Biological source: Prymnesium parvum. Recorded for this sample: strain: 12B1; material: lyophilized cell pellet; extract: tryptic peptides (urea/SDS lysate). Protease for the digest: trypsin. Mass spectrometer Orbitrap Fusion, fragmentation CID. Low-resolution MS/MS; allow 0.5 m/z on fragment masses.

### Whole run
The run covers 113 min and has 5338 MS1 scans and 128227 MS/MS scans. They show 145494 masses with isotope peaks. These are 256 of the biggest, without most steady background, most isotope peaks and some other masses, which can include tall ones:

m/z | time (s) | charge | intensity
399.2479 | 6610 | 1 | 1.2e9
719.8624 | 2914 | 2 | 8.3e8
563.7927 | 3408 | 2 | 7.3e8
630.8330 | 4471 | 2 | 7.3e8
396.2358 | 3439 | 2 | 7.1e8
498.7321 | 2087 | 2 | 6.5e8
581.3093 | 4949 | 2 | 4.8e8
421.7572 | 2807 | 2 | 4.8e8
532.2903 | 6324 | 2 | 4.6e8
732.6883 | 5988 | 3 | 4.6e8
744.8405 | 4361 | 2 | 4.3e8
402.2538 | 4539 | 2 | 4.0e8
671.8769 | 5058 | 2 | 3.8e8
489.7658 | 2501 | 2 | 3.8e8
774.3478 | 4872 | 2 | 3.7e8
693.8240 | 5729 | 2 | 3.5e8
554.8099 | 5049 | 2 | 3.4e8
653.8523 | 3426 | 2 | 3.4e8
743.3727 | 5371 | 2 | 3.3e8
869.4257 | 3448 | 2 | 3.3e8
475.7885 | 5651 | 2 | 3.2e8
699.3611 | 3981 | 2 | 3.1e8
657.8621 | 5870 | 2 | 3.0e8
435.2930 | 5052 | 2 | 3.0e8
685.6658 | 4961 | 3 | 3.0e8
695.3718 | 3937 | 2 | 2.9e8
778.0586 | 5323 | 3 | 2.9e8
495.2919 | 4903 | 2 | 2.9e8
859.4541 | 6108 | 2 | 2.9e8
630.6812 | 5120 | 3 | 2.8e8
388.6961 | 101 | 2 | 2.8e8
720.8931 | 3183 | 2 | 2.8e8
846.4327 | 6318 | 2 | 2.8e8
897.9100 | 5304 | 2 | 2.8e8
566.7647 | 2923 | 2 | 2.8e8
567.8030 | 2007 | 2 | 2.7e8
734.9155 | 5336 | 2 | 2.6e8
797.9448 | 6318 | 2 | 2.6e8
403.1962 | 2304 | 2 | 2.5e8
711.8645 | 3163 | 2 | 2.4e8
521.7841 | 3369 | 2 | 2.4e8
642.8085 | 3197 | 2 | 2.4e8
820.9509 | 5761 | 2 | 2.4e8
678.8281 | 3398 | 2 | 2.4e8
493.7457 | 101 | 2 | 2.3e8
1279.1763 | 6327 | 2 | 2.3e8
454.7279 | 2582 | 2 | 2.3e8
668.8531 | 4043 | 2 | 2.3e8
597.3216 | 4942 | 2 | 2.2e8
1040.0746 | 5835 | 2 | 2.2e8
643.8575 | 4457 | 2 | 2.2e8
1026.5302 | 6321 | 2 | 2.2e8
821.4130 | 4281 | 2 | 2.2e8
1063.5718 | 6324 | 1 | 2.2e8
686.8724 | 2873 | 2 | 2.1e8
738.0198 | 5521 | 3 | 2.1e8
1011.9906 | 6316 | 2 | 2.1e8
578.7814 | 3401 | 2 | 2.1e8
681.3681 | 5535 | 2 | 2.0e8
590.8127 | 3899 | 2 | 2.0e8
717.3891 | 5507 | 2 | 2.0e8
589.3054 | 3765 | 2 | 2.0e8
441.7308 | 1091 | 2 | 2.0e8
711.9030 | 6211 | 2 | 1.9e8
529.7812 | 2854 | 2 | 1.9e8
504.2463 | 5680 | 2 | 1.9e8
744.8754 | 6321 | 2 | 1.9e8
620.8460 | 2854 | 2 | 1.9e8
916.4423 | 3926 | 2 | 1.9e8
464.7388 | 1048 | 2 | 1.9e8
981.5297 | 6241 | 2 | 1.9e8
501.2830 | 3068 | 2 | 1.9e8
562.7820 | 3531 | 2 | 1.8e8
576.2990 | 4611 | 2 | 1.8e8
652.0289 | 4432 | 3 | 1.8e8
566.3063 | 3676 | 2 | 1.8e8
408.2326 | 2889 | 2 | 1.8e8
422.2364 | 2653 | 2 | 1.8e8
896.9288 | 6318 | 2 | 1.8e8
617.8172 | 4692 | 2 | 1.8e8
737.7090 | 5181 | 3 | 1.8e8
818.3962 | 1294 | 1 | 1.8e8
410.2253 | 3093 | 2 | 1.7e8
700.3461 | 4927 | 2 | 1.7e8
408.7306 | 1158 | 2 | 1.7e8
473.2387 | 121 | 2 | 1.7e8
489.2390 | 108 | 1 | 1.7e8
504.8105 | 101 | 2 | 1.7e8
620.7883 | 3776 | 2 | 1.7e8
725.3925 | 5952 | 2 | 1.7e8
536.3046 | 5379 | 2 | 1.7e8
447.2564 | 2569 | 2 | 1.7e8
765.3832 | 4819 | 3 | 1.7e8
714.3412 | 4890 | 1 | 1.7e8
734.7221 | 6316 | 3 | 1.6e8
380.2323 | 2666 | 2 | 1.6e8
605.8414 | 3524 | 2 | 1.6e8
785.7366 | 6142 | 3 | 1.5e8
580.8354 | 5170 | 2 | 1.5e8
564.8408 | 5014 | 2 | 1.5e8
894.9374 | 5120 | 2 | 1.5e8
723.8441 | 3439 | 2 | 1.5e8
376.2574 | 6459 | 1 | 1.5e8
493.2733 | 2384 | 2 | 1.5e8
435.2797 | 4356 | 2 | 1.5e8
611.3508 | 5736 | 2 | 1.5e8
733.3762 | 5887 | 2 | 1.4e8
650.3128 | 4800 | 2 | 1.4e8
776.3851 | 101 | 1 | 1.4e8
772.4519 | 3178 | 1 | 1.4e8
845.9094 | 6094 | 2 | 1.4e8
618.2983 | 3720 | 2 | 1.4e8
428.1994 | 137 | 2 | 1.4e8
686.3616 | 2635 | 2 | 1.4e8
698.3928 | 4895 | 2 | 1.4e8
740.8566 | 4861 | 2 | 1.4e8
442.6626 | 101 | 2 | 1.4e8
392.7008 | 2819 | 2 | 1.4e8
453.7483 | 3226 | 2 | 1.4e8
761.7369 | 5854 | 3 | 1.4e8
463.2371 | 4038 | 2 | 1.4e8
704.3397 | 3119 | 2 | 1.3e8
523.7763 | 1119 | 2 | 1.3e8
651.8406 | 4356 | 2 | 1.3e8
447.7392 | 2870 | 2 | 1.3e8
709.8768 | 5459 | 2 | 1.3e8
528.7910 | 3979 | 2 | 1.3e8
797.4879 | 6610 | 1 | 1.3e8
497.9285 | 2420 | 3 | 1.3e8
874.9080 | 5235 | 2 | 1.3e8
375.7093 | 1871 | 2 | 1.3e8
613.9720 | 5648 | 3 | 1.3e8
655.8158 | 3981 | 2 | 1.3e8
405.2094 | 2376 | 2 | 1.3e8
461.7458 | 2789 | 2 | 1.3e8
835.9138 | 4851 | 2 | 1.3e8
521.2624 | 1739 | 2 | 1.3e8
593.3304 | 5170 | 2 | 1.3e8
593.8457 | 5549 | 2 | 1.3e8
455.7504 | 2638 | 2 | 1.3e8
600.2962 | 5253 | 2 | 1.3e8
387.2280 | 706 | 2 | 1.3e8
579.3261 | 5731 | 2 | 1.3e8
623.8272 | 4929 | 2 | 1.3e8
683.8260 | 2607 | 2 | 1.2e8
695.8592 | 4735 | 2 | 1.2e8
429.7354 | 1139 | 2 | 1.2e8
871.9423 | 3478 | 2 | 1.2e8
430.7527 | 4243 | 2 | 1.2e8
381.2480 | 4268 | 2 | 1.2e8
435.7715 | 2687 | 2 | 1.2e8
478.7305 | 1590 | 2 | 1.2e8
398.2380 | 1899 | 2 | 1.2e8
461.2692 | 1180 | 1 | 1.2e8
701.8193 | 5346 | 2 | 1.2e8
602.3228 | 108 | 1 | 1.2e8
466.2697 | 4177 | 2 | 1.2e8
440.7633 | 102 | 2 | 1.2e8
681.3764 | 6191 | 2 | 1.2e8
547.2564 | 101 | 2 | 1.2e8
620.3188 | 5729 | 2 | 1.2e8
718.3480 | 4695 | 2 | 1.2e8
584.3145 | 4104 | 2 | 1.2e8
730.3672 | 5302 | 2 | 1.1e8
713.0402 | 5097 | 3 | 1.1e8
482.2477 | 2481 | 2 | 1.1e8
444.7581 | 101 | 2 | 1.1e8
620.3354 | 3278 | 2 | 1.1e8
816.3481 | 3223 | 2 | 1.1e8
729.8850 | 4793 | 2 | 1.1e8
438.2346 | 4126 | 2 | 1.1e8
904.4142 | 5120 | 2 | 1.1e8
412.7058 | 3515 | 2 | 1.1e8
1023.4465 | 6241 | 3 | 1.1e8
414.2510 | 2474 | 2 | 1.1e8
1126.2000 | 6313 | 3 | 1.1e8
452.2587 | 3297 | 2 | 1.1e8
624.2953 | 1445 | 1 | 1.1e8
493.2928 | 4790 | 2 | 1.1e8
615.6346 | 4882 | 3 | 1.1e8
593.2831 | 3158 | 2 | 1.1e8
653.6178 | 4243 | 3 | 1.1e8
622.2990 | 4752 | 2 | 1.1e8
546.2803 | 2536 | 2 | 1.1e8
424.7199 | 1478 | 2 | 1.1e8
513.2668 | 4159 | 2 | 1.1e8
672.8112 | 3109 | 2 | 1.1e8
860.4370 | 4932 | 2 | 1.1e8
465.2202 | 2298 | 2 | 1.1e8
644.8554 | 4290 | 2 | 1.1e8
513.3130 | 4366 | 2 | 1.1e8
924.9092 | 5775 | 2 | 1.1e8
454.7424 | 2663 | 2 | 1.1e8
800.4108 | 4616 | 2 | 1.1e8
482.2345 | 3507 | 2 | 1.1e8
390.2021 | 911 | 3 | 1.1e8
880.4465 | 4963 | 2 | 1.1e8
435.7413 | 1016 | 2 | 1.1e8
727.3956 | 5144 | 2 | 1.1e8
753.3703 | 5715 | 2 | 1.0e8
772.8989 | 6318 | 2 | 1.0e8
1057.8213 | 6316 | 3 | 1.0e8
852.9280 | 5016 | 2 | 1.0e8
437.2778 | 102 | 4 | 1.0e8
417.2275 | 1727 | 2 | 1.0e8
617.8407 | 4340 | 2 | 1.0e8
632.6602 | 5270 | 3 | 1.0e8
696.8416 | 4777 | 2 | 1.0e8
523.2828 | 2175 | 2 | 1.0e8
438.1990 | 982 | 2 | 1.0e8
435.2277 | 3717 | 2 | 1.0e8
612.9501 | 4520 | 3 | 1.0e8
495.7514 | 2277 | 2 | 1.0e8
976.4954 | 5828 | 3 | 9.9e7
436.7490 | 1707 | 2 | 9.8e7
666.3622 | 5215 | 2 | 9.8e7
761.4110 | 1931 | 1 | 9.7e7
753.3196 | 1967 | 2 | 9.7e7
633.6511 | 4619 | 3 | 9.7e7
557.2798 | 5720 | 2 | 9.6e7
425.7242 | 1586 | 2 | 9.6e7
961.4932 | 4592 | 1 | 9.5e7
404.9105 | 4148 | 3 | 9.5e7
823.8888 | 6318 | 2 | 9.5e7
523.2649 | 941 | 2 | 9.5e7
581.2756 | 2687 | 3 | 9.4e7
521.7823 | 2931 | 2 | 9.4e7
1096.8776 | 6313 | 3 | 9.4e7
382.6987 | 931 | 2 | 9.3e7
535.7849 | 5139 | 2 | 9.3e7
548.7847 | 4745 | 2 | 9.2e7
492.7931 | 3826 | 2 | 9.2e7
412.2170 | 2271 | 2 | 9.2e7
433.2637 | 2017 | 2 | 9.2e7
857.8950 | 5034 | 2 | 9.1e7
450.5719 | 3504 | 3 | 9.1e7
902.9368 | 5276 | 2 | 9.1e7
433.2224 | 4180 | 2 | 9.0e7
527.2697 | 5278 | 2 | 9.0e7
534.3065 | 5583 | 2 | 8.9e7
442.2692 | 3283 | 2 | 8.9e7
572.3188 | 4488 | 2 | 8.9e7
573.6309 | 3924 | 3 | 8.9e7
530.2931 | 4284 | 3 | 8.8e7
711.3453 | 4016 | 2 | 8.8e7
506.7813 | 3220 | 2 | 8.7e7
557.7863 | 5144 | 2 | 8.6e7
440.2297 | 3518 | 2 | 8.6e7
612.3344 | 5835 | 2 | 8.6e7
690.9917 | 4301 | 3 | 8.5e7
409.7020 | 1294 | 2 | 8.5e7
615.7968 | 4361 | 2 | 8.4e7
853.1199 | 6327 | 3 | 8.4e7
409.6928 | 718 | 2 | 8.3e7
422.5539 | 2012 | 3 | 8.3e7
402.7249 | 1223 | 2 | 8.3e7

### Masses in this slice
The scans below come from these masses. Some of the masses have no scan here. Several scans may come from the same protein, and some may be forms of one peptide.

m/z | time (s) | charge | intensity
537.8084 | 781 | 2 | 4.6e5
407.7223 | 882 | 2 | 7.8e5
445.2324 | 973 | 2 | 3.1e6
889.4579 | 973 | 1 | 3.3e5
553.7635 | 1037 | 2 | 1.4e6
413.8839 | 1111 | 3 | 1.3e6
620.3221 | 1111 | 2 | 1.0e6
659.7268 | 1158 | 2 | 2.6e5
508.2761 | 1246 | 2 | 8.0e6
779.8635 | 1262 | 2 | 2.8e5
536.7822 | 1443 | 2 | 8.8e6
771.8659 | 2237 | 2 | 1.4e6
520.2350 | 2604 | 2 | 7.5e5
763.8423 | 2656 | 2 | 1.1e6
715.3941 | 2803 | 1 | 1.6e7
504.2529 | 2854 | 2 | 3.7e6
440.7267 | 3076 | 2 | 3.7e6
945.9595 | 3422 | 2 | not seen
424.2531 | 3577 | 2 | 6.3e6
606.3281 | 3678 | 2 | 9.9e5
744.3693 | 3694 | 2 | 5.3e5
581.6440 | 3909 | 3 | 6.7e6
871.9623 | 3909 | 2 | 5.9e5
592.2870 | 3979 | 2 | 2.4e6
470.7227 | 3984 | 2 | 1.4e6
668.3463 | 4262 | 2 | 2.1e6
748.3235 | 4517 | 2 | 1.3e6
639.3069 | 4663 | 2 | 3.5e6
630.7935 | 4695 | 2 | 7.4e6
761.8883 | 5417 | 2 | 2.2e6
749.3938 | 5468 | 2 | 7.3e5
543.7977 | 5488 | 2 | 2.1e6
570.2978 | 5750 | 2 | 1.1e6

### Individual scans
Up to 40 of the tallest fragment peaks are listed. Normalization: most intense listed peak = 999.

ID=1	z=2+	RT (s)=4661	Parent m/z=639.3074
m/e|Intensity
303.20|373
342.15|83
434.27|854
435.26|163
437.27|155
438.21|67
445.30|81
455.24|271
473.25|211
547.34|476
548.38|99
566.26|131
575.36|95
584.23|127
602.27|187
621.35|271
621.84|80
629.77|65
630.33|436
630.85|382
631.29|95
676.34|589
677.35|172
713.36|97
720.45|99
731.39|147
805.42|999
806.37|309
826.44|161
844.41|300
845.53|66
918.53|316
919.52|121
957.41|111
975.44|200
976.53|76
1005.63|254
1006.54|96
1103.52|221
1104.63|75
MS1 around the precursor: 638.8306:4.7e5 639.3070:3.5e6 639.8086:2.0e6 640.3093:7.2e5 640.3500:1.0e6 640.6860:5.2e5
What each peak is: y2 = 303.20; b5-H2O = 342.15; y3 = 434.27; y3 iso1 = 435.26; a6 = 445.30; b6-H2O = 455.24; b6 = 473.25; y4 = 547.34; y4 iso1 = 548.38; y10-H2O++ = 566.26; y10++ = 575.36; b7-H2O = 584.23; b7 = 602.27; prec-H2O++ = 630.33; y5 = 676.34; y5 iso1 = 677.35; b8-H2O = 713.36; b8 = 731.39; y6 = 805.42; y6 iso1 = 806.37; b9-H2O = 826.44; b9 = 844.41; b9 iso1 = 845.53; y7 = 918.53; y7 iso1 = 919.52; b10-H2O = 957.41; b10 = 975.44; b10 iso1 = 976.53; y8 = 1005.63; y8 iso1 = 1006.54; b11 = 1103.52; b11 iso1 = 1104.63
What it could be:
1. AGGSSLEELMQR: very strong, 99%
Source protein: RNA helicase (AB1Y20_015818, A0AB34JYU7)

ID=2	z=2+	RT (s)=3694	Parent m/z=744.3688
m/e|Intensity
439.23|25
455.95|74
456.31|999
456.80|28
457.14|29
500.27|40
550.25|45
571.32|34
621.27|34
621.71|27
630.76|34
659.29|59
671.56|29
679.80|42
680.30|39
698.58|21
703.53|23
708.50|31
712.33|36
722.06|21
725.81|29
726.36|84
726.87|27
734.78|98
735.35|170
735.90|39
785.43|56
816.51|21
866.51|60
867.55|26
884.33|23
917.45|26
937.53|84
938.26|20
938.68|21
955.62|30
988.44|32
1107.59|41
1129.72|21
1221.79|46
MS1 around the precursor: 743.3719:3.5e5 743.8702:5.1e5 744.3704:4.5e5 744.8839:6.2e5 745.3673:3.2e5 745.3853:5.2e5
What each peak is: b6 = 550.25; b7 = 621.27; y13++ = 708.50; prec-H2O++ = 734.78; y7 = 866.51; y7 iso1 = 867.55; y8 = 937.53; y10 = 1107.59; y11 = 1221.79
What it could be:
1. AGHNGLATSFLNER at M+1: very strong, 99%
Source protein: RNA helicase (AB1Y20_015818, A0AB34JYU7)

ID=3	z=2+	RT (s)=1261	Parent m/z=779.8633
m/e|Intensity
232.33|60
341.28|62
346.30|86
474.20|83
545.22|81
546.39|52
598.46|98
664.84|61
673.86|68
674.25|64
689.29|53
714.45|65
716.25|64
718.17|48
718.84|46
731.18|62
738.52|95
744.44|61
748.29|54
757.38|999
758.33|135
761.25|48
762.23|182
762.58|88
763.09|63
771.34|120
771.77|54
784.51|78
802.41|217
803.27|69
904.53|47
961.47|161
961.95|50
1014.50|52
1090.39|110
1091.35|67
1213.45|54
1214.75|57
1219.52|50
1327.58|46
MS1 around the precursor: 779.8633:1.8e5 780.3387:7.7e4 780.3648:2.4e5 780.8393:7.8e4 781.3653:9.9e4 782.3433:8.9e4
What each peak is: y2 = 232.33; b3 = 341.28; y3 = 346.30; y4 = 474.20; y5 = 545.22; b5 = 598.46; y12++ = 673.86; y13-H2O++ = 714.45; y7 = 757.38; y7 iso1 = 758.33; b7-H2O = 784.51; b7 = 802.41; b7 iso1 = 803.27; y8 = 904.53; y9 = 961.47; b9 = 1014.50; y10 = 1090.39; y10 iso1 = 1091.35; b11 = 1213.45; b12 = 1327.58
What it could be:
1. IVQQEGM[Oxidation]PDAQNGR: very strong, 99%
Source protein: RNA helicase (AB1Y20_015818, A0AB34JYU7)

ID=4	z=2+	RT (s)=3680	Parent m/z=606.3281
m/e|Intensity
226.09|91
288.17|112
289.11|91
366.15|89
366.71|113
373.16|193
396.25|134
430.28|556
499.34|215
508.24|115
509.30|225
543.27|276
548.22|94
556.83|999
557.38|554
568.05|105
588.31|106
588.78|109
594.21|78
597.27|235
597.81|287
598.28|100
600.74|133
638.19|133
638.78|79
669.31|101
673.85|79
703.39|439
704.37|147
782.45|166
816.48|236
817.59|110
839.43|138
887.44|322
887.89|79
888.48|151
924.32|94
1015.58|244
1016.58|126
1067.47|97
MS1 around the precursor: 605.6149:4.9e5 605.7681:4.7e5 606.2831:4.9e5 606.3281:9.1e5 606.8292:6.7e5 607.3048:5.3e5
What each peak is: y3 = 373.16; b4 = 396.25; y4 = 430.28; y9++ = 508.24; b5 = 509.30; y5 = 543.27; y10++ = 556.83; prec-H2O++ = 597.27; b6 = 669.31; y6 = 703.39; y6 iso1 = 704.37; b7 = 782.45; y7 = 816.48; y7 iso1 = 817.59; b8 = 839.43; y8 = 887.44; y9 = 1015.58; y9 iso1 = 1016.58
What it could be:
1. VPQALC[Carbamidomethyl]IGPTR: very strong, 99%
Source protein: RNA helicase (AB1Y20_022348, A0AB34JFY1)

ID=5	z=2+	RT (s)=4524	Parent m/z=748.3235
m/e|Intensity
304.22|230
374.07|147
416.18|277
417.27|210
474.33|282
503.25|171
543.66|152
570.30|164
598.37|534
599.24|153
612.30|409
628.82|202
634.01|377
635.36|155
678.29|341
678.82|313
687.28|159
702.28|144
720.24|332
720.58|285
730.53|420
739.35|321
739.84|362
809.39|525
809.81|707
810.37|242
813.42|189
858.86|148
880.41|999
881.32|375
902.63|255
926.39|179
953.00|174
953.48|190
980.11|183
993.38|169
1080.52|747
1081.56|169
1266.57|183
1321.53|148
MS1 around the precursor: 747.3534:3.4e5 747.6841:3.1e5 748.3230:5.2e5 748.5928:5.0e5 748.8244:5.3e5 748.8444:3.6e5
What each peak is: y2 = 304.22; b3 = 416.18; y3 = 417.27; b4 = 503.25; b5-H2O = 598.37; y10++ = 634.01; y6-H2O = 702.28; y6 = 720.24; prec-H2O++ = 739.35; y7 = 880.41; y7 iso1 = 881.32; y8 = 993.38; y9 = 1080.52; y9 iso1 = 1081.56; y10 = 1266.57; b11 = 1321.53
What it could be:
1. NDWSIC[Carbamidomethyl]SSEIER: very strong, 99%
Source protein: Uncharacterized protein (AB1Y20_006439, A0AB34IY52)

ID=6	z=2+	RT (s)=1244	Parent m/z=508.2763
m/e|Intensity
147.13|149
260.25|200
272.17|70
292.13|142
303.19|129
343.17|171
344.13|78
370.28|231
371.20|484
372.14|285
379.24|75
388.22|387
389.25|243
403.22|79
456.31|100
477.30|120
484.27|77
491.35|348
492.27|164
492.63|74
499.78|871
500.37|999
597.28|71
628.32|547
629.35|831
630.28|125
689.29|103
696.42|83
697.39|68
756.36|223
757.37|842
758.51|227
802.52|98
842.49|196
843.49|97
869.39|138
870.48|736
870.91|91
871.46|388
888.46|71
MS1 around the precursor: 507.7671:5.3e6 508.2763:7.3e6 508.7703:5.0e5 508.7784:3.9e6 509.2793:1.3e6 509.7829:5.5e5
What each peak is: y1 = 147.13; y2 = 260.25; b3 = 343.17; y3-H2O = 370.28; y3-NH3 = 371.20; y3 = 388.22; b4 = 456.31; b6 = 628.32; b7 = 756.36; y7 = 802.52; y8-NH3 = 842.49; y8-NH3 iso1 = 843.49; b8 = 869.39
What it could be:
1. RGELGDQIK: very strong, 99%
Source protein: TolA protein (AB1Y20_022937, A0AB34JES2)

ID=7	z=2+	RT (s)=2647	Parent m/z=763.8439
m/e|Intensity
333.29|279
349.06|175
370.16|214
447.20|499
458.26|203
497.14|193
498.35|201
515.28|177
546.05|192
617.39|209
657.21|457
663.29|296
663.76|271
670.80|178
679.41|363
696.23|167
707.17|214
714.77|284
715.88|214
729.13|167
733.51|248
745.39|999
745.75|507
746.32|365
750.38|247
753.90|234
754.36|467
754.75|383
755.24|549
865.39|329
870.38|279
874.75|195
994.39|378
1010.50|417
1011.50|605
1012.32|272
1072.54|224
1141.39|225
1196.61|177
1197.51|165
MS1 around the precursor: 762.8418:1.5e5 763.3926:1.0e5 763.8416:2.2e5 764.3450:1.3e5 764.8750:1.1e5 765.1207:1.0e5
What each peak is: b5-H2O = 515.28; y11++ = 663.76; y5 = 679.41; y6 = 750.38; prec-H2O++ = 755.24; y7 = 865.39; y8 = 994.39; y9 = 1141.39
What it could be:
1. ISNAFEDATDC[Carbamidomethyl]KR: very strong, 99%
Source protein: Mitogen-activated protein kinase (AB1Y20_005789, A0AB34J0F1)

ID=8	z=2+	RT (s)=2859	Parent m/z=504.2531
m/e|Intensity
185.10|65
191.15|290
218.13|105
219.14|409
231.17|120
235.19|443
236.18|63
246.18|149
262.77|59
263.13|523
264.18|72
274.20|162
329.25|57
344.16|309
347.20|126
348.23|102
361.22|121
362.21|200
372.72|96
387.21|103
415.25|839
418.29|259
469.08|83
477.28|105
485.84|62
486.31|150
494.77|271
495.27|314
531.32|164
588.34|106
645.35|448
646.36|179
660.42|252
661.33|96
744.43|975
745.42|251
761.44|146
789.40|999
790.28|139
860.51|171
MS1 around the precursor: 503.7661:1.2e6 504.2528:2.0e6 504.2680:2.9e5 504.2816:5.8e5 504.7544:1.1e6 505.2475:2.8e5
What each peak is: a2 = 191.15; y2 = 218.13; b2 = 219.14; y3-H2O = 329.25; y3 = 347.20; y4 = 418.29; b4 = 477.28; prec-H2O++ = 495.27; y5 = 531.32; y6 = 660.42; y7 = 789.40; y8 = 860.51
What it could be:
1. FAEELAEAK: very strong, 99%
Source protein: Uncharacterized protein (AB1Y20_006439, A0AB34IY52)

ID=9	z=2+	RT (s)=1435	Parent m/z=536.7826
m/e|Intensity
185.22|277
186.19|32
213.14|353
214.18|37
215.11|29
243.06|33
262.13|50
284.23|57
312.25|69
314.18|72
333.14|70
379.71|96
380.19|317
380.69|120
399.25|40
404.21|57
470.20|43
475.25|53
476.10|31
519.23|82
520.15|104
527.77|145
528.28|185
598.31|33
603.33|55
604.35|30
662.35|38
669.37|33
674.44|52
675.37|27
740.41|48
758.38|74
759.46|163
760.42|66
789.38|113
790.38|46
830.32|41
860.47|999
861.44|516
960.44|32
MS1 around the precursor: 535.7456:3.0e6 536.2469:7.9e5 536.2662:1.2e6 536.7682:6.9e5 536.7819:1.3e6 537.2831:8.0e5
What each peak is: a2 = 185.22; b2 = 213.14; y2 = 262.13; b3 = 284.23; y3 = 333.14; b4 = 399.25; y4 = 404.21; b5 = 470.20; y5 = 475.25; prec-H2O++ = 527.77; b6 = 598.31; y6 = 603.33; b7 = 669.37; y7 = 674.44; y7 iso1 = 675.37; b8 = 740.41; y8 = 789.38; y8 iso1 = 790.38; y9 = 860.47; y9 iso1 = 861.44
What it could be:
1. IVADAQAAADK: very strong, 99%
Source protein: TolA protein (AB1Y20_022937, A0AB34JES2)

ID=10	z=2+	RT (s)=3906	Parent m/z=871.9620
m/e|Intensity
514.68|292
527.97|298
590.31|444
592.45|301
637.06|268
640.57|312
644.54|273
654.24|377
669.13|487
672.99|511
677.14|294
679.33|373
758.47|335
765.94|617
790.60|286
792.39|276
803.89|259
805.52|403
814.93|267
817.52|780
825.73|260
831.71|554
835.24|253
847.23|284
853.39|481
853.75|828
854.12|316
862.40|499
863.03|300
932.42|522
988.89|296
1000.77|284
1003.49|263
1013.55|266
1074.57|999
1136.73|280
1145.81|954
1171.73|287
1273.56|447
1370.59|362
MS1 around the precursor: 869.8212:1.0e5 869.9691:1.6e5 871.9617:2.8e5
Against scan 9, the neutral mass is about 670.36 Da heavier. The peaks in common include that scan's b7. Moved by the same mass: that scan's y2 to 932.42 (y9 here), y3 to 1003.49 (y10 here), y4 to 1074.57 (y11 here), y5 to 1145.81 (y12 here), y6 to 1273.56 (y13 here).
What each peak is: b11++ = 527.97; y6 = 590.31; b7 = 669.13; y14++ = 672.99; y16++ = 765.94; y8 = 817.52; prec-H2O++ = 863.03; y9 = 932.42; y10 = 1003.49; y11 = 1074.57; b12-NH3 = 1136.73; y12 = 1145.81; y13 = 1273.56
What it could be:
1. IVADAQAAADKVTAAAEK: very strong, 99%
Source protein: TolA protein (AB1Y20_022937, A0AB34JES2)

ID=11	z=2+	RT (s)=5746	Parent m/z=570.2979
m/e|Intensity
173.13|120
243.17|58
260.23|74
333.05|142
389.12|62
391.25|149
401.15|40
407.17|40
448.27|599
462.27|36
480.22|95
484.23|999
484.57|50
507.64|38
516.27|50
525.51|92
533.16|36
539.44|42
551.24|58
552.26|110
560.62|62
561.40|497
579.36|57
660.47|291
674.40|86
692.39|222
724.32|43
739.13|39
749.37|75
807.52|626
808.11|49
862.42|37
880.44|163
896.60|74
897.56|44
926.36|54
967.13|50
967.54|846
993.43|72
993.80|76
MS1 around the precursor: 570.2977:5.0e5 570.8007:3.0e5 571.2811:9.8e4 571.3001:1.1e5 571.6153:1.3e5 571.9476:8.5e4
What each peak is: b2 = 173.13; y2-NH3 = 243.17; y2 = 260.23; b3 = 333.05; y3 = 391.25; y4 = 448.27; b4-H2O = 462.27; b4 = 480.22; y8++ = 484.23; a5 = 551.24; b5 = 579.36; y6 = 660.47; b6-H2O = 674.40; b6 = 692.39; b7 = 749.37; y7 = 807.52; b8-H2O = 862.42; b8 = 880.44; y8 = 967.54; b9 = 993.43
What it could be:
1. TAC[Carbamidomethyl]FVLGMLK: very strong, 99%
Source protein: RNA helicase (AB1Y20_022348, A0AB34JFY1)

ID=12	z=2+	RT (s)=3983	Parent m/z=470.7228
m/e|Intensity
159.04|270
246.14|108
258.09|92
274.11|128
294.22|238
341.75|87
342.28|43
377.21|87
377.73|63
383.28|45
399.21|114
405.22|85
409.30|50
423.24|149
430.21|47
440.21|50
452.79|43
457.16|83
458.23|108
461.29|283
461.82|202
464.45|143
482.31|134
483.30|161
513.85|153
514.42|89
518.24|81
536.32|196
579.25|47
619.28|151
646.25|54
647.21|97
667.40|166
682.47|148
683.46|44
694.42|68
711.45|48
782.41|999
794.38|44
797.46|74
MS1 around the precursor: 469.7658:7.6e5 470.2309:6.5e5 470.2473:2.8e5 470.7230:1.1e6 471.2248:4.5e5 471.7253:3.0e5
What each peak is: b2 = 159.04; a3 = 246.14; b3 = 274.11; y2 = 294.22; a4 = 377.21; b4 or y3-H2O = 405.22; y3 = 423.24; prec-H2O++ = 461.82; b5 = 518.24; y4 = 536.32; a6 = 619.28; b6 = 647.21; y5 = 667.40; y6 = 782.41; b7 = 794.38
What it could be:
1. SADMLEFK: very strong, 99%
Source protein: RNA helicase (AB1Y20_015818, A0AB34JYU7)

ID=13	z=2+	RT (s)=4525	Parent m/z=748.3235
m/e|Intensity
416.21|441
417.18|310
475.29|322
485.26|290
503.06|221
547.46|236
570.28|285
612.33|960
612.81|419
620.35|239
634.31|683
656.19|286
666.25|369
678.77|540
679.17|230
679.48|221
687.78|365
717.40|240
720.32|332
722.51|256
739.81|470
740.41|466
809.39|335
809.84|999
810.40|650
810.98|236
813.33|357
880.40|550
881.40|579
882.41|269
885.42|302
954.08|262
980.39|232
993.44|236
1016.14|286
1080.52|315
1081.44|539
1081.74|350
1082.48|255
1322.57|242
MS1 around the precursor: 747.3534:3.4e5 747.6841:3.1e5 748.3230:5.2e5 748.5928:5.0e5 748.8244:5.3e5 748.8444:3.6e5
Same precursor as scan 5 and at about the same time. Recurring here: scan 5's b3, b4, y6, y7, y8 and y9.
What each peak is: b3 = 416.21; b4-H2O = 485.26; b4 = 503.06; y6 = 720.32; prec-H2O++ = 739.81; y7 = 880.40; y8 = 993.44; y9 = 1080.52
What it could be:
1. NDWSIC[Carbamidomethyl]SSEIER: strong, 90%
Source protein: Uncharacterized protein (AB1Y20_006439, A0AB34IY52)

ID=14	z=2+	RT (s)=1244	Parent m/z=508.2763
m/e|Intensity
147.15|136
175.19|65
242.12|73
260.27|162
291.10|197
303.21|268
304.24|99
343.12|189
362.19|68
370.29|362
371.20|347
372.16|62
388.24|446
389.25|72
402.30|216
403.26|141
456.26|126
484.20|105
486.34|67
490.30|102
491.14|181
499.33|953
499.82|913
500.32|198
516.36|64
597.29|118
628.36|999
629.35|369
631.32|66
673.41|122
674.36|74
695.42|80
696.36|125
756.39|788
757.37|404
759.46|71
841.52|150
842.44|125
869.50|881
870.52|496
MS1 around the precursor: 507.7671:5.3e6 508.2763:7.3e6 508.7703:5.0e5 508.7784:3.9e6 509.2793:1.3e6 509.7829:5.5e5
The same precursor as scan 6 and at about the same time. Shared peaks include that scan's b3, b4, b6, b7, b8, y1, y2 and y3.
What each peak is: y1 = 147.15; y2-H2O = 242.12; y2 = 260.27; b3 = 343.12; y3-H2O = 370.29; y3 = 388.24; y3 iso1 = 389.25; b4 = 456.26; y4-NH3 = 486.34; prec-H2O++ = 499.33; b6 = 628.36; b6 iso1 = 629.35; y6 = 673.41; b7 = 756.39; b7 iso1 = 757.37; a8 or y8-H2O = 841.52; b8 = 869.50; b8 iso1 = 870.52
What it could be:
1. RGELGDQIK: very strong, 99%
Source protein: TolA protein (AB1Y20_022937, A0AB34JES2)

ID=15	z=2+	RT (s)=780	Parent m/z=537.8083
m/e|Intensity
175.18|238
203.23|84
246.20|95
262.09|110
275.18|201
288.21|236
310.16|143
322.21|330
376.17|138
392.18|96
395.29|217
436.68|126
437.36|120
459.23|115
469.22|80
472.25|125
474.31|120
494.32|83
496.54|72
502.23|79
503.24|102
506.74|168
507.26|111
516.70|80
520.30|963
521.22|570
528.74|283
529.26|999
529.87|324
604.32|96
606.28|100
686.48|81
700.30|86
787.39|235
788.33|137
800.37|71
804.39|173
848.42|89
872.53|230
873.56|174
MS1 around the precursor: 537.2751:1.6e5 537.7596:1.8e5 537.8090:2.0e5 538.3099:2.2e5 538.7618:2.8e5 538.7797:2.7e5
What each peak is: a2 = 175.18; b2 = 203.23; y2 = 275.18; y8++ = 436.68; y4 = 459.23; prec-H2O++ = 529.26; y6 = 686.48; b8 = 800.37; y8 = 872.53
What it could be:
1. TTGEQVAIKK: strong, 90%
Source protein: Mitogen-activated protein kinase (AB1Y20_005789, A0AB34J0F1)

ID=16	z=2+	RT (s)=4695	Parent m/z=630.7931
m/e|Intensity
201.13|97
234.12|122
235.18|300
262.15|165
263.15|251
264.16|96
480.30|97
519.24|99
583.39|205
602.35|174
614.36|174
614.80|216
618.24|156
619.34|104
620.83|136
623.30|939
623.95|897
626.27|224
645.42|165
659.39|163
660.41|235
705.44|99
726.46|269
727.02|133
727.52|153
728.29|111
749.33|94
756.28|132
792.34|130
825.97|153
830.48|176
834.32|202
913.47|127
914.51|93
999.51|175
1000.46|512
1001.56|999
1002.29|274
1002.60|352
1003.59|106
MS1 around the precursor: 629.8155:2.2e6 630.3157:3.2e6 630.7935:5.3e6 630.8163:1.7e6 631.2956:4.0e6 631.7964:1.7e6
What each peak is: nothing assigned
What it could be: none found

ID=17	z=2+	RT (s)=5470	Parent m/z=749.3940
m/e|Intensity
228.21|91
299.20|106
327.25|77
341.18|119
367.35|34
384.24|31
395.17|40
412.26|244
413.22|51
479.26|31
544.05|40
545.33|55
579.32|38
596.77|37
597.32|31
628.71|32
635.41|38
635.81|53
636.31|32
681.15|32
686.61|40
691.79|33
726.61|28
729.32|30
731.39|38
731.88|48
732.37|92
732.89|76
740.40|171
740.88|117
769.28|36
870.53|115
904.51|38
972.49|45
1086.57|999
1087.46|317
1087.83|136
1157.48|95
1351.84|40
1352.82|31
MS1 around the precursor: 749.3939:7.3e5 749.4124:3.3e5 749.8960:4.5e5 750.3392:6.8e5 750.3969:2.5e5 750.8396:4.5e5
What each peak is: b2 = 228.21; b3 = 341.18; a4 = 384.24; b4-NH3 = 395.17; b4 = 412.26; y5 = 545.33; y12++ = 635.81; prec-H2O++ = 740.40; y9-NH3 = 972.49; y10 = 1086.57; y10 iso1 = 1087.46; y11 = 1157.48
What it could be:
1. LNLAPSEDLDAALR: strong, 90%
Source protein: Probable beta-glucosidase G (AB1Y20_004537, A0AB34IZE3)

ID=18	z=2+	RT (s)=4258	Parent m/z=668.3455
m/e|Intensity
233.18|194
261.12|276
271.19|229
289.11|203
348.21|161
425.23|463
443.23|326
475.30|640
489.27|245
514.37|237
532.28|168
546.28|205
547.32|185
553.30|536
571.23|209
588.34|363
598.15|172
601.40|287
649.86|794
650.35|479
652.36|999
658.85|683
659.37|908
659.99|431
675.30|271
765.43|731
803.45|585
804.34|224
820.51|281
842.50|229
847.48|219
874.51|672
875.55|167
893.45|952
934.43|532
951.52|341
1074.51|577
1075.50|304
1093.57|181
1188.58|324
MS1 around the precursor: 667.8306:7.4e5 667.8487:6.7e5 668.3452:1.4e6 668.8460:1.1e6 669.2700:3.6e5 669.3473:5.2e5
What each peak is: b4-H2O = 425.23; b4 = 443.23; y4 = 489.27; b5-H2O = 553.30; b5 = 571.23; y5 = 652.36; prec-H2O++ = 659.37; y6 = 765.43; b7 = 847.48; y7 = 893.45; y9 = 1093.57
What it could be:
1. ELTVQIYNEAR: very strong, 99%
Source protein: RNA helicase (AB1Y20_015818, A0AB34JYU7)

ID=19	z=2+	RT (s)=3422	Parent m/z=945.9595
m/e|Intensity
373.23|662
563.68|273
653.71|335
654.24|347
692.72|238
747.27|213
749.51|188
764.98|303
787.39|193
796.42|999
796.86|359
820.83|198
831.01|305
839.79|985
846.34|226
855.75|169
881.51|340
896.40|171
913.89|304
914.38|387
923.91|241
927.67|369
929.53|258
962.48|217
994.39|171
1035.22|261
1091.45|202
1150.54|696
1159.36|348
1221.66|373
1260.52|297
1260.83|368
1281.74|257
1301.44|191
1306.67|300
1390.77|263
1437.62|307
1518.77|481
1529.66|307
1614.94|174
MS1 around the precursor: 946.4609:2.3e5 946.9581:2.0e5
What each peak is: y3 = 373.23; y15-H2O++ = 787.39; y15++ = 796.42; y16++ = 839.79; b10 = 929.53; y8 = 962.48; y10 = 1150.54; y11 = 1221.66; b14 = 1390.77; y13 = 1437.62; b15 = 1518.77
What it could be:
1. LVSPGSEASTTC[Carbamidomethyl]LSQPTR: strong, 90%
Source protein: Nucleotide-diphospho-sugar transferase domain-containing protein (AB1Y20_009121, A0AB34K0G7)

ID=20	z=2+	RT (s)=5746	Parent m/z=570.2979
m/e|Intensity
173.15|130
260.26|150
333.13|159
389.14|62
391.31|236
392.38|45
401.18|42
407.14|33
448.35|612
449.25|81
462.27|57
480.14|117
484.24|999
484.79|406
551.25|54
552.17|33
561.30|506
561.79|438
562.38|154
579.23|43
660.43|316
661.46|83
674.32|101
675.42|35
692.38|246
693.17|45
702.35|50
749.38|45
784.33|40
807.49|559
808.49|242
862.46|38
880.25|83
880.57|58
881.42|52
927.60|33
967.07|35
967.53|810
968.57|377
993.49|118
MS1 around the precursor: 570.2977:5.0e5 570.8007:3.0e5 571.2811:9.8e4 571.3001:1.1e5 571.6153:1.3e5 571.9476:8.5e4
The same precursor as scan 11 and at about the same time. Recurring here: that scan's b9, y2, y3, y4, y6, y7, y8 and y8++.
What each peak is: b2 = 173.15; y2 = 260.26; b3 = 333.13; y3 = 391.31; y3 iso1 = 392.38; y4 = 448.35; y4 iso1 = 449.25; b4-H2O = 462.27; b4 = 480.14; y8++ = 484.24; a5 = 551.25; prec-H2O++ = 561.79; b5 = 579.23; y6 = 660.43; y6 iso1 = 661.46; b6-H2O = 674.32; b6-H2O iso1 = 675.42; b6 = 692.38; b7 = 749.38; y7 = 807.49; y7 iso1 = 808.49; b8-H2O = 862.46; b8 = 880.57; y8 = 967.53; y8 iso1 = 968.57; b9 = 993.49
What it could be:
1. TAC[Carbamidomethyl]FVLGMLK: very strong, 99%
Source protein: RNA helicase (AB1Y20_022348, A0AB34JFY1)

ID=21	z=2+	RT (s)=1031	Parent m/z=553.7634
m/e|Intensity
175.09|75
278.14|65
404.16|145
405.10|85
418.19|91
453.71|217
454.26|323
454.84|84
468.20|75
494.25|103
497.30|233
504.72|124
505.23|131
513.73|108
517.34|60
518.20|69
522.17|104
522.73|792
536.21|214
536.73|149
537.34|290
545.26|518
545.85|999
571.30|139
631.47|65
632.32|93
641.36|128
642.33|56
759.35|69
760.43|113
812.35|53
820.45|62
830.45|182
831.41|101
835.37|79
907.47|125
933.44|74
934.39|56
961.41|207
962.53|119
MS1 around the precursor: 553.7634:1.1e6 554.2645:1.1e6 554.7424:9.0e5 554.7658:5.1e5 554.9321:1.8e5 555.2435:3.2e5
What each peak is: y1 = 175.09; y3 = 404.16; y7++ = 453.71; y4 = 517.34; y5 = 631.47; y6 = 759.35
What it could be:
1. VTM[Oxidation]QNLNDR: strong, 90%
Source protein: Keratin, type I cytoskeletal 10 (KRT10, P13645, Homo sapiens) (or a close relative), a common contaminant

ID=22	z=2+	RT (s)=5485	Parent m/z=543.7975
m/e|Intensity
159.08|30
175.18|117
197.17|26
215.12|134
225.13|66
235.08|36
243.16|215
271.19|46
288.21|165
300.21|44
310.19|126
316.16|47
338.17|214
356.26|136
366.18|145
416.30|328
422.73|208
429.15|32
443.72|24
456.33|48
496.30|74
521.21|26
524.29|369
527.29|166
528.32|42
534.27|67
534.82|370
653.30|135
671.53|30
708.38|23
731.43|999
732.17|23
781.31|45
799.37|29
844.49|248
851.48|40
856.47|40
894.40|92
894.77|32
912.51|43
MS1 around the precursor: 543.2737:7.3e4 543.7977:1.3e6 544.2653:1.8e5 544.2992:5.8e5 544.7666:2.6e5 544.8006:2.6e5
What each peak is: W immonium = 159.08; y1 = 175.18; a2 = 215.12; b2-H2O = 225.13; b2 = 243.16; y2-NH3 = 271.19; y2 = 288.21; b3-H2O = 338.17; b3 = 356.26; y5++ = 366.18; y3 = 416.30; y6++ = 422.73; b4-H2O = 524.29; y4-H2O = 527.29; prec-H2O++ = 534.82; b5-H2O = 653.30; y5 = 731.43; b6 = 799.37; y6 = 844.49; b7-H2O = 894.40; b7 = 912.51
What it could be:
1. ELIWEQLR: very strong, 99%
Source protein: Mitogen-activated protein kinase (AB1Y20_005789, A0AB34J0F1)

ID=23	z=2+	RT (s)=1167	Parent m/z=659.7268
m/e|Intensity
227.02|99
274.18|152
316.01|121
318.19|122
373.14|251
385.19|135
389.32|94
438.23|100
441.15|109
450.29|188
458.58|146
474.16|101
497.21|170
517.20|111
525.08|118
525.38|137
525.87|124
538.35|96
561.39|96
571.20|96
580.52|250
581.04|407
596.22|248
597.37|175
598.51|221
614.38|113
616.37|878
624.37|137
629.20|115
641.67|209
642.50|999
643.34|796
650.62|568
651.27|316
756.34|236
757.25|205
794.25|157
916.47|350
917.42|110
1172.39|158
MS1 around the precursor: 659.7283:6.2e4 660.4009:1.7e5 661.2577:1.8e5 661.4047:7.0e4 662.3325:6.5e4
What each peak is: b3 = 274.18; b4-H2O = 385.19; y3 = 438.23; y4 = 525.38; y9++ = 581.04; y5 = 596.22; y10++ = 616.37; prec-H2O++ = 650.62; y6 = 756.34; b7 = 794.25; y7 = 916.47; y7 iso1 = 917.42; b10 = 1172.39
What it could be:
1. SADEC[Carbamidomethyl]C[Carbamidomethyl]ASC[Carbamidomethyl]MK: very strong, 99%
Source protein: PPIase cyclophilin-type domain-containing protein (AB1Y20_005125, A0AB34J4Z6)

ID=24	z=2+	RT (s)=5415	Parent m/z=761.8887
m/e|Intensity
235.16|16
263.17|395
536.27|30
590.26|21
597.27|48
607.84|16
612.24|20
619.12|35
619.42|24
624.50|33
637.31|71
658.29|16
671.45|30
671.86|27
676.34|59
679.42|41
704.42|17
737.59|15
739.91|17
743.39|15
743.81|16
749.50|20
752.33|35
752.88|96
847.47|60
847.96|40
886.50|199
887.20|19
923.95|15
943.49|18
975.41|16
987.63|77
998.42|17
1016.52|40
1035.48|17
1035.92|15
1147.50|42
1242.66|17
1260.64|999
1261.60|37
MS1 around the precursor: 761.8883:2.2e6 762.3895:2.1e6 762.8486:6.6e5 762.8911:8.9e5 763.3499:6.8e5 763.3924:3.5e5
What each peak is: a2 = 235.16; y2 or b2 = 263.17; b5 = 536.27; b6-H2O = 619.42; b6 = 637.31; y13-H2O++ = 671.45; y6 = 676.34; b13++ = 679.42; prec-H2O++ = 752.88; b8 = 847.47; y8 = 886.50; y9 = 987.63; b11 = 1147.50; y12 = 1260.64; y12 iso1 = 1261.60
What it could be:
1. YVSDATPIKGDIPF: very strong, 99%
Source protein: Uncharacterized protein (AB1Y20_006439, A0AB34IY52)

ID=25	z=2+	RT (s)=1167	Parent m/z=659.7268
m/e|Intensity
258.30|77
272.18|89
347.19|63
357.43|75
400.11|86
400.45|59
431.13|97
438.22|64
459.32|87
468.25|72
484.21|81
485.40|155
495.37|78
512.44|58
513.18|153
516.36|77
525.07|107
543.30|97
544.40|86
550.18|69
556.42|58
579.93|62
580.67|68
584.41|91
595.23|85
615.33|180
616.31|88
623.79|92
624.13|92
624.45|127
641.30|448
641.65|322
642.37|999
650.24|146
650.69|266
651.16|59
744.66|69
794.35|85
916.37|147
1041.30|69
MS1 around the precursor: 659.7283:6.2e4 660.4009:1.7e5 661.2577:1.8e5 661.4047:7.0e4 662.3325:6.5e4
The same precursor as scan 23 and at about the same time. Recurring here: scan 23's b7, y3, y4, y7 and y9++.
What each peak is: y3 = 438.22; y4 = 525.07; y9++ = 580.67; prec-H2O++ = 650.69; b7 = 794.35; y7 = 916.37; b9 = 1041.30
What it could be:
1. SADEC[Carbamidomethyl]C[Carbamidomethyl]ASC[Carbamidomethyl]MK: strong, 90%
Source protein: PPIase cyclophilin-type domain-containing protein (AB1Y20_005125, A0AB34J4Z6)

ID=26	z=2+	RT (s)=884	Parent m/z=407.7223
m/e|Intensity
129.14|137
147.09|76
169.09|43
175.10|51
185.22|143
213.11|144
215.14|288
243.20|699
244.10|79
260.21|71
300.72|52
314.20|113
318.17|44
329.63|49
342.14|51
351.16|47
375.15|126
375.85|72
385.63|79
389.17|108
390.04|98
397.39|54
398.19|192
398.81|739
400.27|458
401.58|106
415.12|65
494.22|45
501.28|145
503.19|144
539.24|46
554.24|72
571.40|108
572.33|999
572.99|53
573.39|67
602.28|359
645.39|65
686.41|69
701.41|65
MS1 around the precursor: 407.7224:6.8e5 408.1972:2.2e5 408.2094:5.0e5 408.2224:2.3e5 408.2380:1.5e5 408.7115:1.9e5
What each peak is: y1 = 175.10; a2 or y2-NH3 = 215.14; b2 = 243.20; b3 = 314.20; y7++ = 351.16; prec-H2O++ = 398.81; y4 = 400.27; b4 = 415.12; b5-H2O = 494.22; y5 = 501.28; y6-H2O = 554.24; y6 = 572.33; y7 = 701.41
What it could be:
1. IEATPAGR: strong, 85%
2. something unlisted: very weak, 15%
Source protein: Nucleoporin Nup133/Nup155-like N-terminal domain-containing protein (AB1Y20_014886, A0AB34JVI2)

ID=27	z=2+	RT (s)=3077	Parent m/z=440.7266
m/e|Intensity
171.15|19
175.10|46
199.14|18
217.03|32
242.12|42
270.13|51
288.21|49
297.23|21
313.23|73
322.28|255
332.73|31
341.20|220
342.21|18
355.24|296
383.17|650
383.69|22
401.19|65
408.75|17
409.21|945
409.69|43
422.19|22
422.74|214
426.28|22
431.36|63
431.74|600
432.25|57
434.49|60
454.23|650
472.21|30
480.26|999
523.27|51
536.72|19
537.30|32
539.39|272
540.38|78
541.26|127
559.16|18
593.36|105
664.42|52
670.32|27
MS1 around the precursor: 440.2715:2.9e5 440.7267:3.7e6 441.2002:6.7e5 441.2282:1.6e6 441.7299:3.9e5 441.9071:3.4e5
What each peak is: y1 = 175.10; b2-H2O = 199.14; b2 = 217.03; b3-H2O = 270.13; b3 = 288.21; y5++ = 297.23; y2 = 322.28; y6++ = 332.73; b4-H2O = 383.17; b4 = 401.19; y3 = 409.21; prec-H2O++ = 431.74; b5-H2O = 454.23; b5 = 472.21; y4 = 480.26; b6-H2O = 541.26; y5 = 593.36; y6 = 664.42
What it could be:
1. ESALASFR: very strong, 99%
Source protein: RNA helicase (AB1Y20_015818, A0AB34JYU7)

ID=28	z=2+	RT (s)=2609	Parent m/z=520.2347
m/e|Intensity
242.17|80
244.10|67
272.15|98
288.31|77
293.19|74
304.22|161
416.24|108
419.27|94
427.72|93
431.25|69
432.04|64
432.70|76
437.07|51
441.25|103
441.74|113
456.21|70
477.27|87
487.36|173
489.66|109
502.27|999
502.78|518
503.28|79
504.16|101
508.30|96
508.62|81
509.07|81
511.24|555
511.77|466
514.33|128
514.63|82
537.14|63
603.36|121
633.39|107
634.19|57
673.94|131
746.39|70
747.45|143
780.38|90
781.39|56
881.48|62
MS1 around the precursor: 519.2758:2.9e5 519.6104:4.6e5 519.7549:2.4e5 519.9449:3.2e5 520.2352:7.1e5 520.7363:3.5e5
What each peak is: b3-H2O = 242.17; y2 = 304.22; y3 = 419.27; y7++ = 441.25; b5-H2O = 504.16; prec-H2O++ = 511.24; b6-H2O = 603.36; y5 = 633.39; y6 = 780.38; y6 iso1 = 781.39; y7 = 881.48
What it could be:
1. GTTFDVDER: very strong, 99%
Source protein: Mitogen-activated protein kinase (AB1Y20_005789, A0AB34J0F1)

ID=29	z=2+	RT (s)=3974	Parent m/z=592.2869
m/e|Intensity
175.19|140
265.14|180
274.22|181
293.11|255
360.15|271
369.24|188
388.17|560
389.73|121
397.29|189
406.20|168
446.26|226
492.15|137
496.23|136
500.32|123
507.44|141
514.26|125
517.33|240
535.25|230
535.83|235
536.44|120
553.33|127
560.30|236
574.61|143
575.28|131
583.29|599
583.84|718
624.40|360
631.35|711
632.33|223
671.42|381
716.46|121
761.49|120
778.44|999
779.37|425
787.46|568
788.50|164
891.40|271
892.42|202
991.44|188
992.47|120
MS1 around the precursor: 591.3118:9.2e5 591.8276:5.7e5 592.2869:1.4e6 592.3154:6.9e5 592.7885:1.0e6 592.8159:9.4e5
What each peak is: y1 = 175.19; a2 = 265.14; y2 = 274.22; b2 = 293.11; b3-H2O = 388.17; y6++ = 389.73; b3 = 406.20; y7++ = 446.26; y4-NH3 = 500.32; y4 = 517.33; b4-H2O = 535.25; b4 = 553.33; prec-H2O++ = 583.29; y5 = 631.35; y5 iso1 = 632.33; y6 = 778.44; y6 iso1 = 779.37; y7 = 891.40; b8-H2O = 991.44
What it could be:
1. EYIFNDQVR: very strong, 99%
Source protein: RNA helicase (AB1Y20_022348, A0AB34JFY1)

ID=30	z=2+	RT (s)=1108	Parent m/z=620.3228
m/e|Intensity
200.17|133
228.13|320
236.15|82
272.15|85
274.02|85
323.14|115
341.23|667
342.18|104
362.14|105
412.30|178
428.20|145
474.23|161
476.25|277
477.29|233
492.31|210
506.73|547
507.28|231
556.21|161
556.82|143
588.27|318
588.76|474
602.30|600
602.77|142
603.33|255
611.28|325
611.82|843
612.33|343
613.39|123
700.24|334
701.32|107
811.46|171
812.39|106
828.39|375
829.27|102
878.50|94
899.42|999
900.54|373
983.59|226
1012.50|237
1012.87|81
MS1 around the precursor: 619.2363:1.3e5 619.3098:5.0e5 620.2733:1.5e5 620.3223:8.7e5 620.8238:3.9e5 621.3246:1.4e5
What each peak is: a2 = 200.17; b2 = 228.13; b3-H2O = 323.14; b3 = 341.23; y4 = 362.14; b4 = 412.30; y5 = 476.25; y10++ = 506.73; prec-H2O++ = 611.28; y7 = 700.24; y7 iso1 = 701.32; y8-NH3 = 811.46; y8-NH3 iso1 = 812.39; y8 = 828.39; y8 iso1 = 829.27; b8 = 878.50; y9 = 899.42; y9 iso1 = 900.54; y10 = 1012.50
What it could be:
1. NLLAQSHNGTGK: very strong, 99%
Source protein: RNA helicase (AB1Y20_022348, A0AB34JFY1)

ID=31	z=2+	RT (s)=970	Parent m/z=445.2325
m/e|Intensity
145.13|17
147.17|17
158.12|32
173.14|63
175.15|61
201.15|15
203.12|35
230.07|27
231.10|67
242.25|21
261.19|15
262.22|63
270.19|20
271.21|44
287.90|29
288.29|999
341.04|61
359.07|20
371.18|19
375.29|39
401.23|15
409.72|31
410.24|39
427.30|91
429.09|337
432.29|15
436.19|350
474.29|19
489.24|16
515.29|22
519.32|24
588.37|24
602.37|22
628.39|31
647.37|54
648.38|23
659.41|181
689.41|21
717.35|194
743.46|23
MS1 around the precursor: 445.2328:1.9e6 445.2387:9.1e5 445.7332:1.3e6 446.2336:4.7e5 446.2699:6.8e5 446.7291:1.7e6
What each peak is: a2 = 145.13; y1 = 147.17; b2 = 173.14; y2 = 262.22; b3-H2O = 270.19; b3 = 288.29; y3 = 375.29; y7++ = 409.72; prec-H2O++ = 436.19; b5 = 515.29; y5 = 602.37; b6 = 628.39; y6 = 717.35; b7 = 743.46
What it could be:
1. ATDQVIDK: very strong, 99%
Source protein: RNA helicase (AB1Y20_022348, A0AB34JFY1)

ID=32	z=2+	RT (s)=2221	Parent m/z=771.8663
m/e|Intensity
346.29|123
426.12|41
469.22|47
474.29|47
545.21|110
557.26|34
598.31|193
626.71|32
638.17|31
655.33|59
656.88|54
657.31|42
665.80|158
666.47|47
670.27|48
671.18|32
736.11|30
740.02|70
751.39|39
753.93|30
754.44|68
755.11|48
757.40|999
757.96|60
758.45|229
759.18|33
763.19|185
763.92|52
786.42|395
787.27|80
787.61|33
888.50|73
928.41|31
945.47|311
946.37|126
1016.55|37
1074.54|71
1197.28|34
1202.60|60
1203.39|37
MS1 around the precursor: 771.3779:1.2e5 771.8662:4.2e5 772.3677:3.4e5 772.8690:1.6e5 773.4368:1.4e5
Against scan 3, the neutral mass is about 15.99 Da lighter. The peaks in common include that scan's b5, y3, y4, y5 and y7. Moved by the same mass, divided by the ion's charge: scan 3's b7 to 786.42, y8 to 888.50, y9 to 945.47, y10 to 1074.54, y12++ to 665.80.
What each peak is: y3 = 346.29; b4 = 469.22; y4 = 474.29; y5 = 545.21; b5 = 598.31; b6 = 655.33; y12++ = 665.80; y7 = 757.40; prec-H2O++ = 763.19; b7 = 786.42; b7 iso1 = 787.27; y8 = 888.50; y9-NH3 = 928.41; y9 = 945.47; y9 iso1 = 946.37; y10 = 1074.54; y11 = 1202.60
What it could be:
1. IVQQEGMPDAQNGR: very strong, 99%
Source protein: RNA helicase (AB1Y20_015818, A0AB34JYU7)

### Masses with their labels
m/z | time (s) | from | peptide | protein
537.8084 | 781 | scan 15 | TTGEQVAIKK | Mitogen-activated protein kinase (A0AB34J0F1)
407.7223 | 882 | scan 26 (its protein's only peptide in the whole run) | IEATPAGR | Nucleoporin Nup133/Nup155-like N-terminal domain-containing protein (A0AB34JVI2) (rests on one peptide)
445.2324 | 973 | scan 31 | ATDQVIDK | RNA helicase (A0AB34JFY1)
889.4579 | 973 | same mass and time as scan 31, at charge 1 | ATDQVIDK | RNA helicase (A0AB34JFY1)
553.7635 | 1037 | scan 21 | VTM[Oxidation]QNLNDR | KRT10 of Homo sapiens (or a close relative), a contaminant
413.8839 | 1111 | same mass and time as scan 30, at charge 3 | NLLAQSHNGTGK | RNA helicase (A0AB34JFY1)
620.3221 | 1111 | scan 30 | NLLAQSHNGTGK | RNA helicase (A0AB34JFY1)
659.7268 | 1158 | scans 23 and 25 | SADEC[Carbamidomethyl]C[Carbamidomethyl]ASC[Carbamidomethyl]MK | PPIase cyclophilin-type domain-containing protein (A0AB34J4Z6)
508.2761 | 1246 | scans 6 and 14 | RGELGDQIK | TolA protein (A0AB34JES2)
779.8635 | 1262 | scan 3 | IVQQEGM[Oxidation]PDAQNGR | RNA helicase (A0AB34JYU7)
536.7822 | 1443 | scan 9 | IVADAQAAADK | TolA protein (A0AB34JES2)
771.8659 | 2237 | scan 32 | IVQQEGMPDAQNGR | RNA helicase (A0AB34JYU7)
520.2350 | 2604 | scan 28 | GTTFDVDER | Mitogen-activated protein kinase (A0AB34J0F1)
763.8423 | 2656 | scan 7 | ISNAFEDATDC[Carbamidomethyl]KR | Mitogen-activated protein kinase (A0AB34J0F1)
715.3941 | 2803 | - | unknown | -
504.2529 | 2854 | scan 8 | FAEELAEAK | Uncharacterized protein (A0AB34IY52)
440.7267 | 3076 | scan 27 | ESALASFR | RNA helicase (A0AB34JYU7)
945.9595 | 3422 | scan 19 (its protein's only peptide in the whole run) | LVSPGSEASTTC[Carbamidomethyl]LSQPTR | Nucleotide-diphospho-sugar transferase domain-containing protein (A0AB34K0G7) (rests on one peptide)
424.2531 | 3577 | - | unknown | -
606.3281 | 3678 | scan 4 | VPQALC[Carbamidomethyl]IGPTR | RNA helicase (A0AB34JFY1)
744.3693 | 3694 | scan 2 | AGHNGLATSFLNER at M+1 | RNA helicase (A0AB34JYU7)
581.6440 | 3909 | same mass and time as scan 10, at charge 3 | IVADAQAAADKVTAAAEK | TolA protein (A0AB34JES2)
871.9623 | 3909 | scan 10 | IVADAQAAADKVTAAAEK | TolA protein (A0AB34JES2)
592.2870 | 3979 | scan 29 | EYIFNDQVR | RNA helicase (A0AB34JFY1)
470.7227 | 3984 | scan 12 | SADMLEFK | RNA helicase (A0AB34JYU7)
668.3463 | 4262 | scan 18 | ELTVQIYNEAR | RNA helicase (A0AB34JYU7)
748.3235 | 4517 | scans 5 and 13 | NDWSIC[Carbamidomethyl]SSEIER | Uncharacterized protein (A0AB34IY52)
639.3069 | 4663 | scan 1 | AGGSSLEELMQR | RNA helicase (A0AB34JYU7)
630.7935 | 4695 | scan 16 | unknown | -
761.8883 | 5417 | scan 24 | YVSDATPIKGDIPF | Uncharacterized protein (A0AB34IY52)
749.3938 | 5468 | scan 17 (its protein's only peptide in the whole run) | LNLAPSEDLDAALR | Probable beta-glucosidase G (A0AB34IZE3) (rests on one peptide)
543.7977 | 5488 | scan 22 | ELIWEQLR | Mitogen-activated protein kinase (A0AB34J0F1)
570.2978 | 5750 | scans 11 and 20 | TAC[Carbamidomethyl]FVLGMLK | RNA helicase (A0AB34JFY1)

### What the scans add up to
- Scans 1, 2, 3, 12, 18, 27 and 32: 6 peptides of RNA helicase (AB1Y20_015818, A0AB34JYU7). These scans cover residues 130-141, 356-366, 443-456, 531-538, 559-566 and 613-626 of its 717 residues.
- Scans 4, 11, 20, 29, 30 and 31: 5 peptides of RNA helicase (AB1Y20_022348, A0AB34JFY1). These scans cover residues 47-54, 108-129, 136-146 and 280-288 of its 463 residues.
- Scans 5, 8, 13 and 24: 3 peptides of Uncharacterized protein (AB1Y20_006439, A0AB34IY52). These scans cover residues 81-92, 106-114 and 276-289 of its 289 residues.
- Scans 6, 9, 10 and 14: 3 peptides of TolA protein (AB1Y20_022937, A0AB34JES2). These scans cover residues 507-515 and 559-576 of its 613 residues.
- Scans 7, 15, 22 and 28: 4 peptides of Mitogen-activated protein kinase (AB1Y20_005789, A0AB34J0F1). These scans cover residues 14-22, 44-66 and 346-353 of its 368 residues.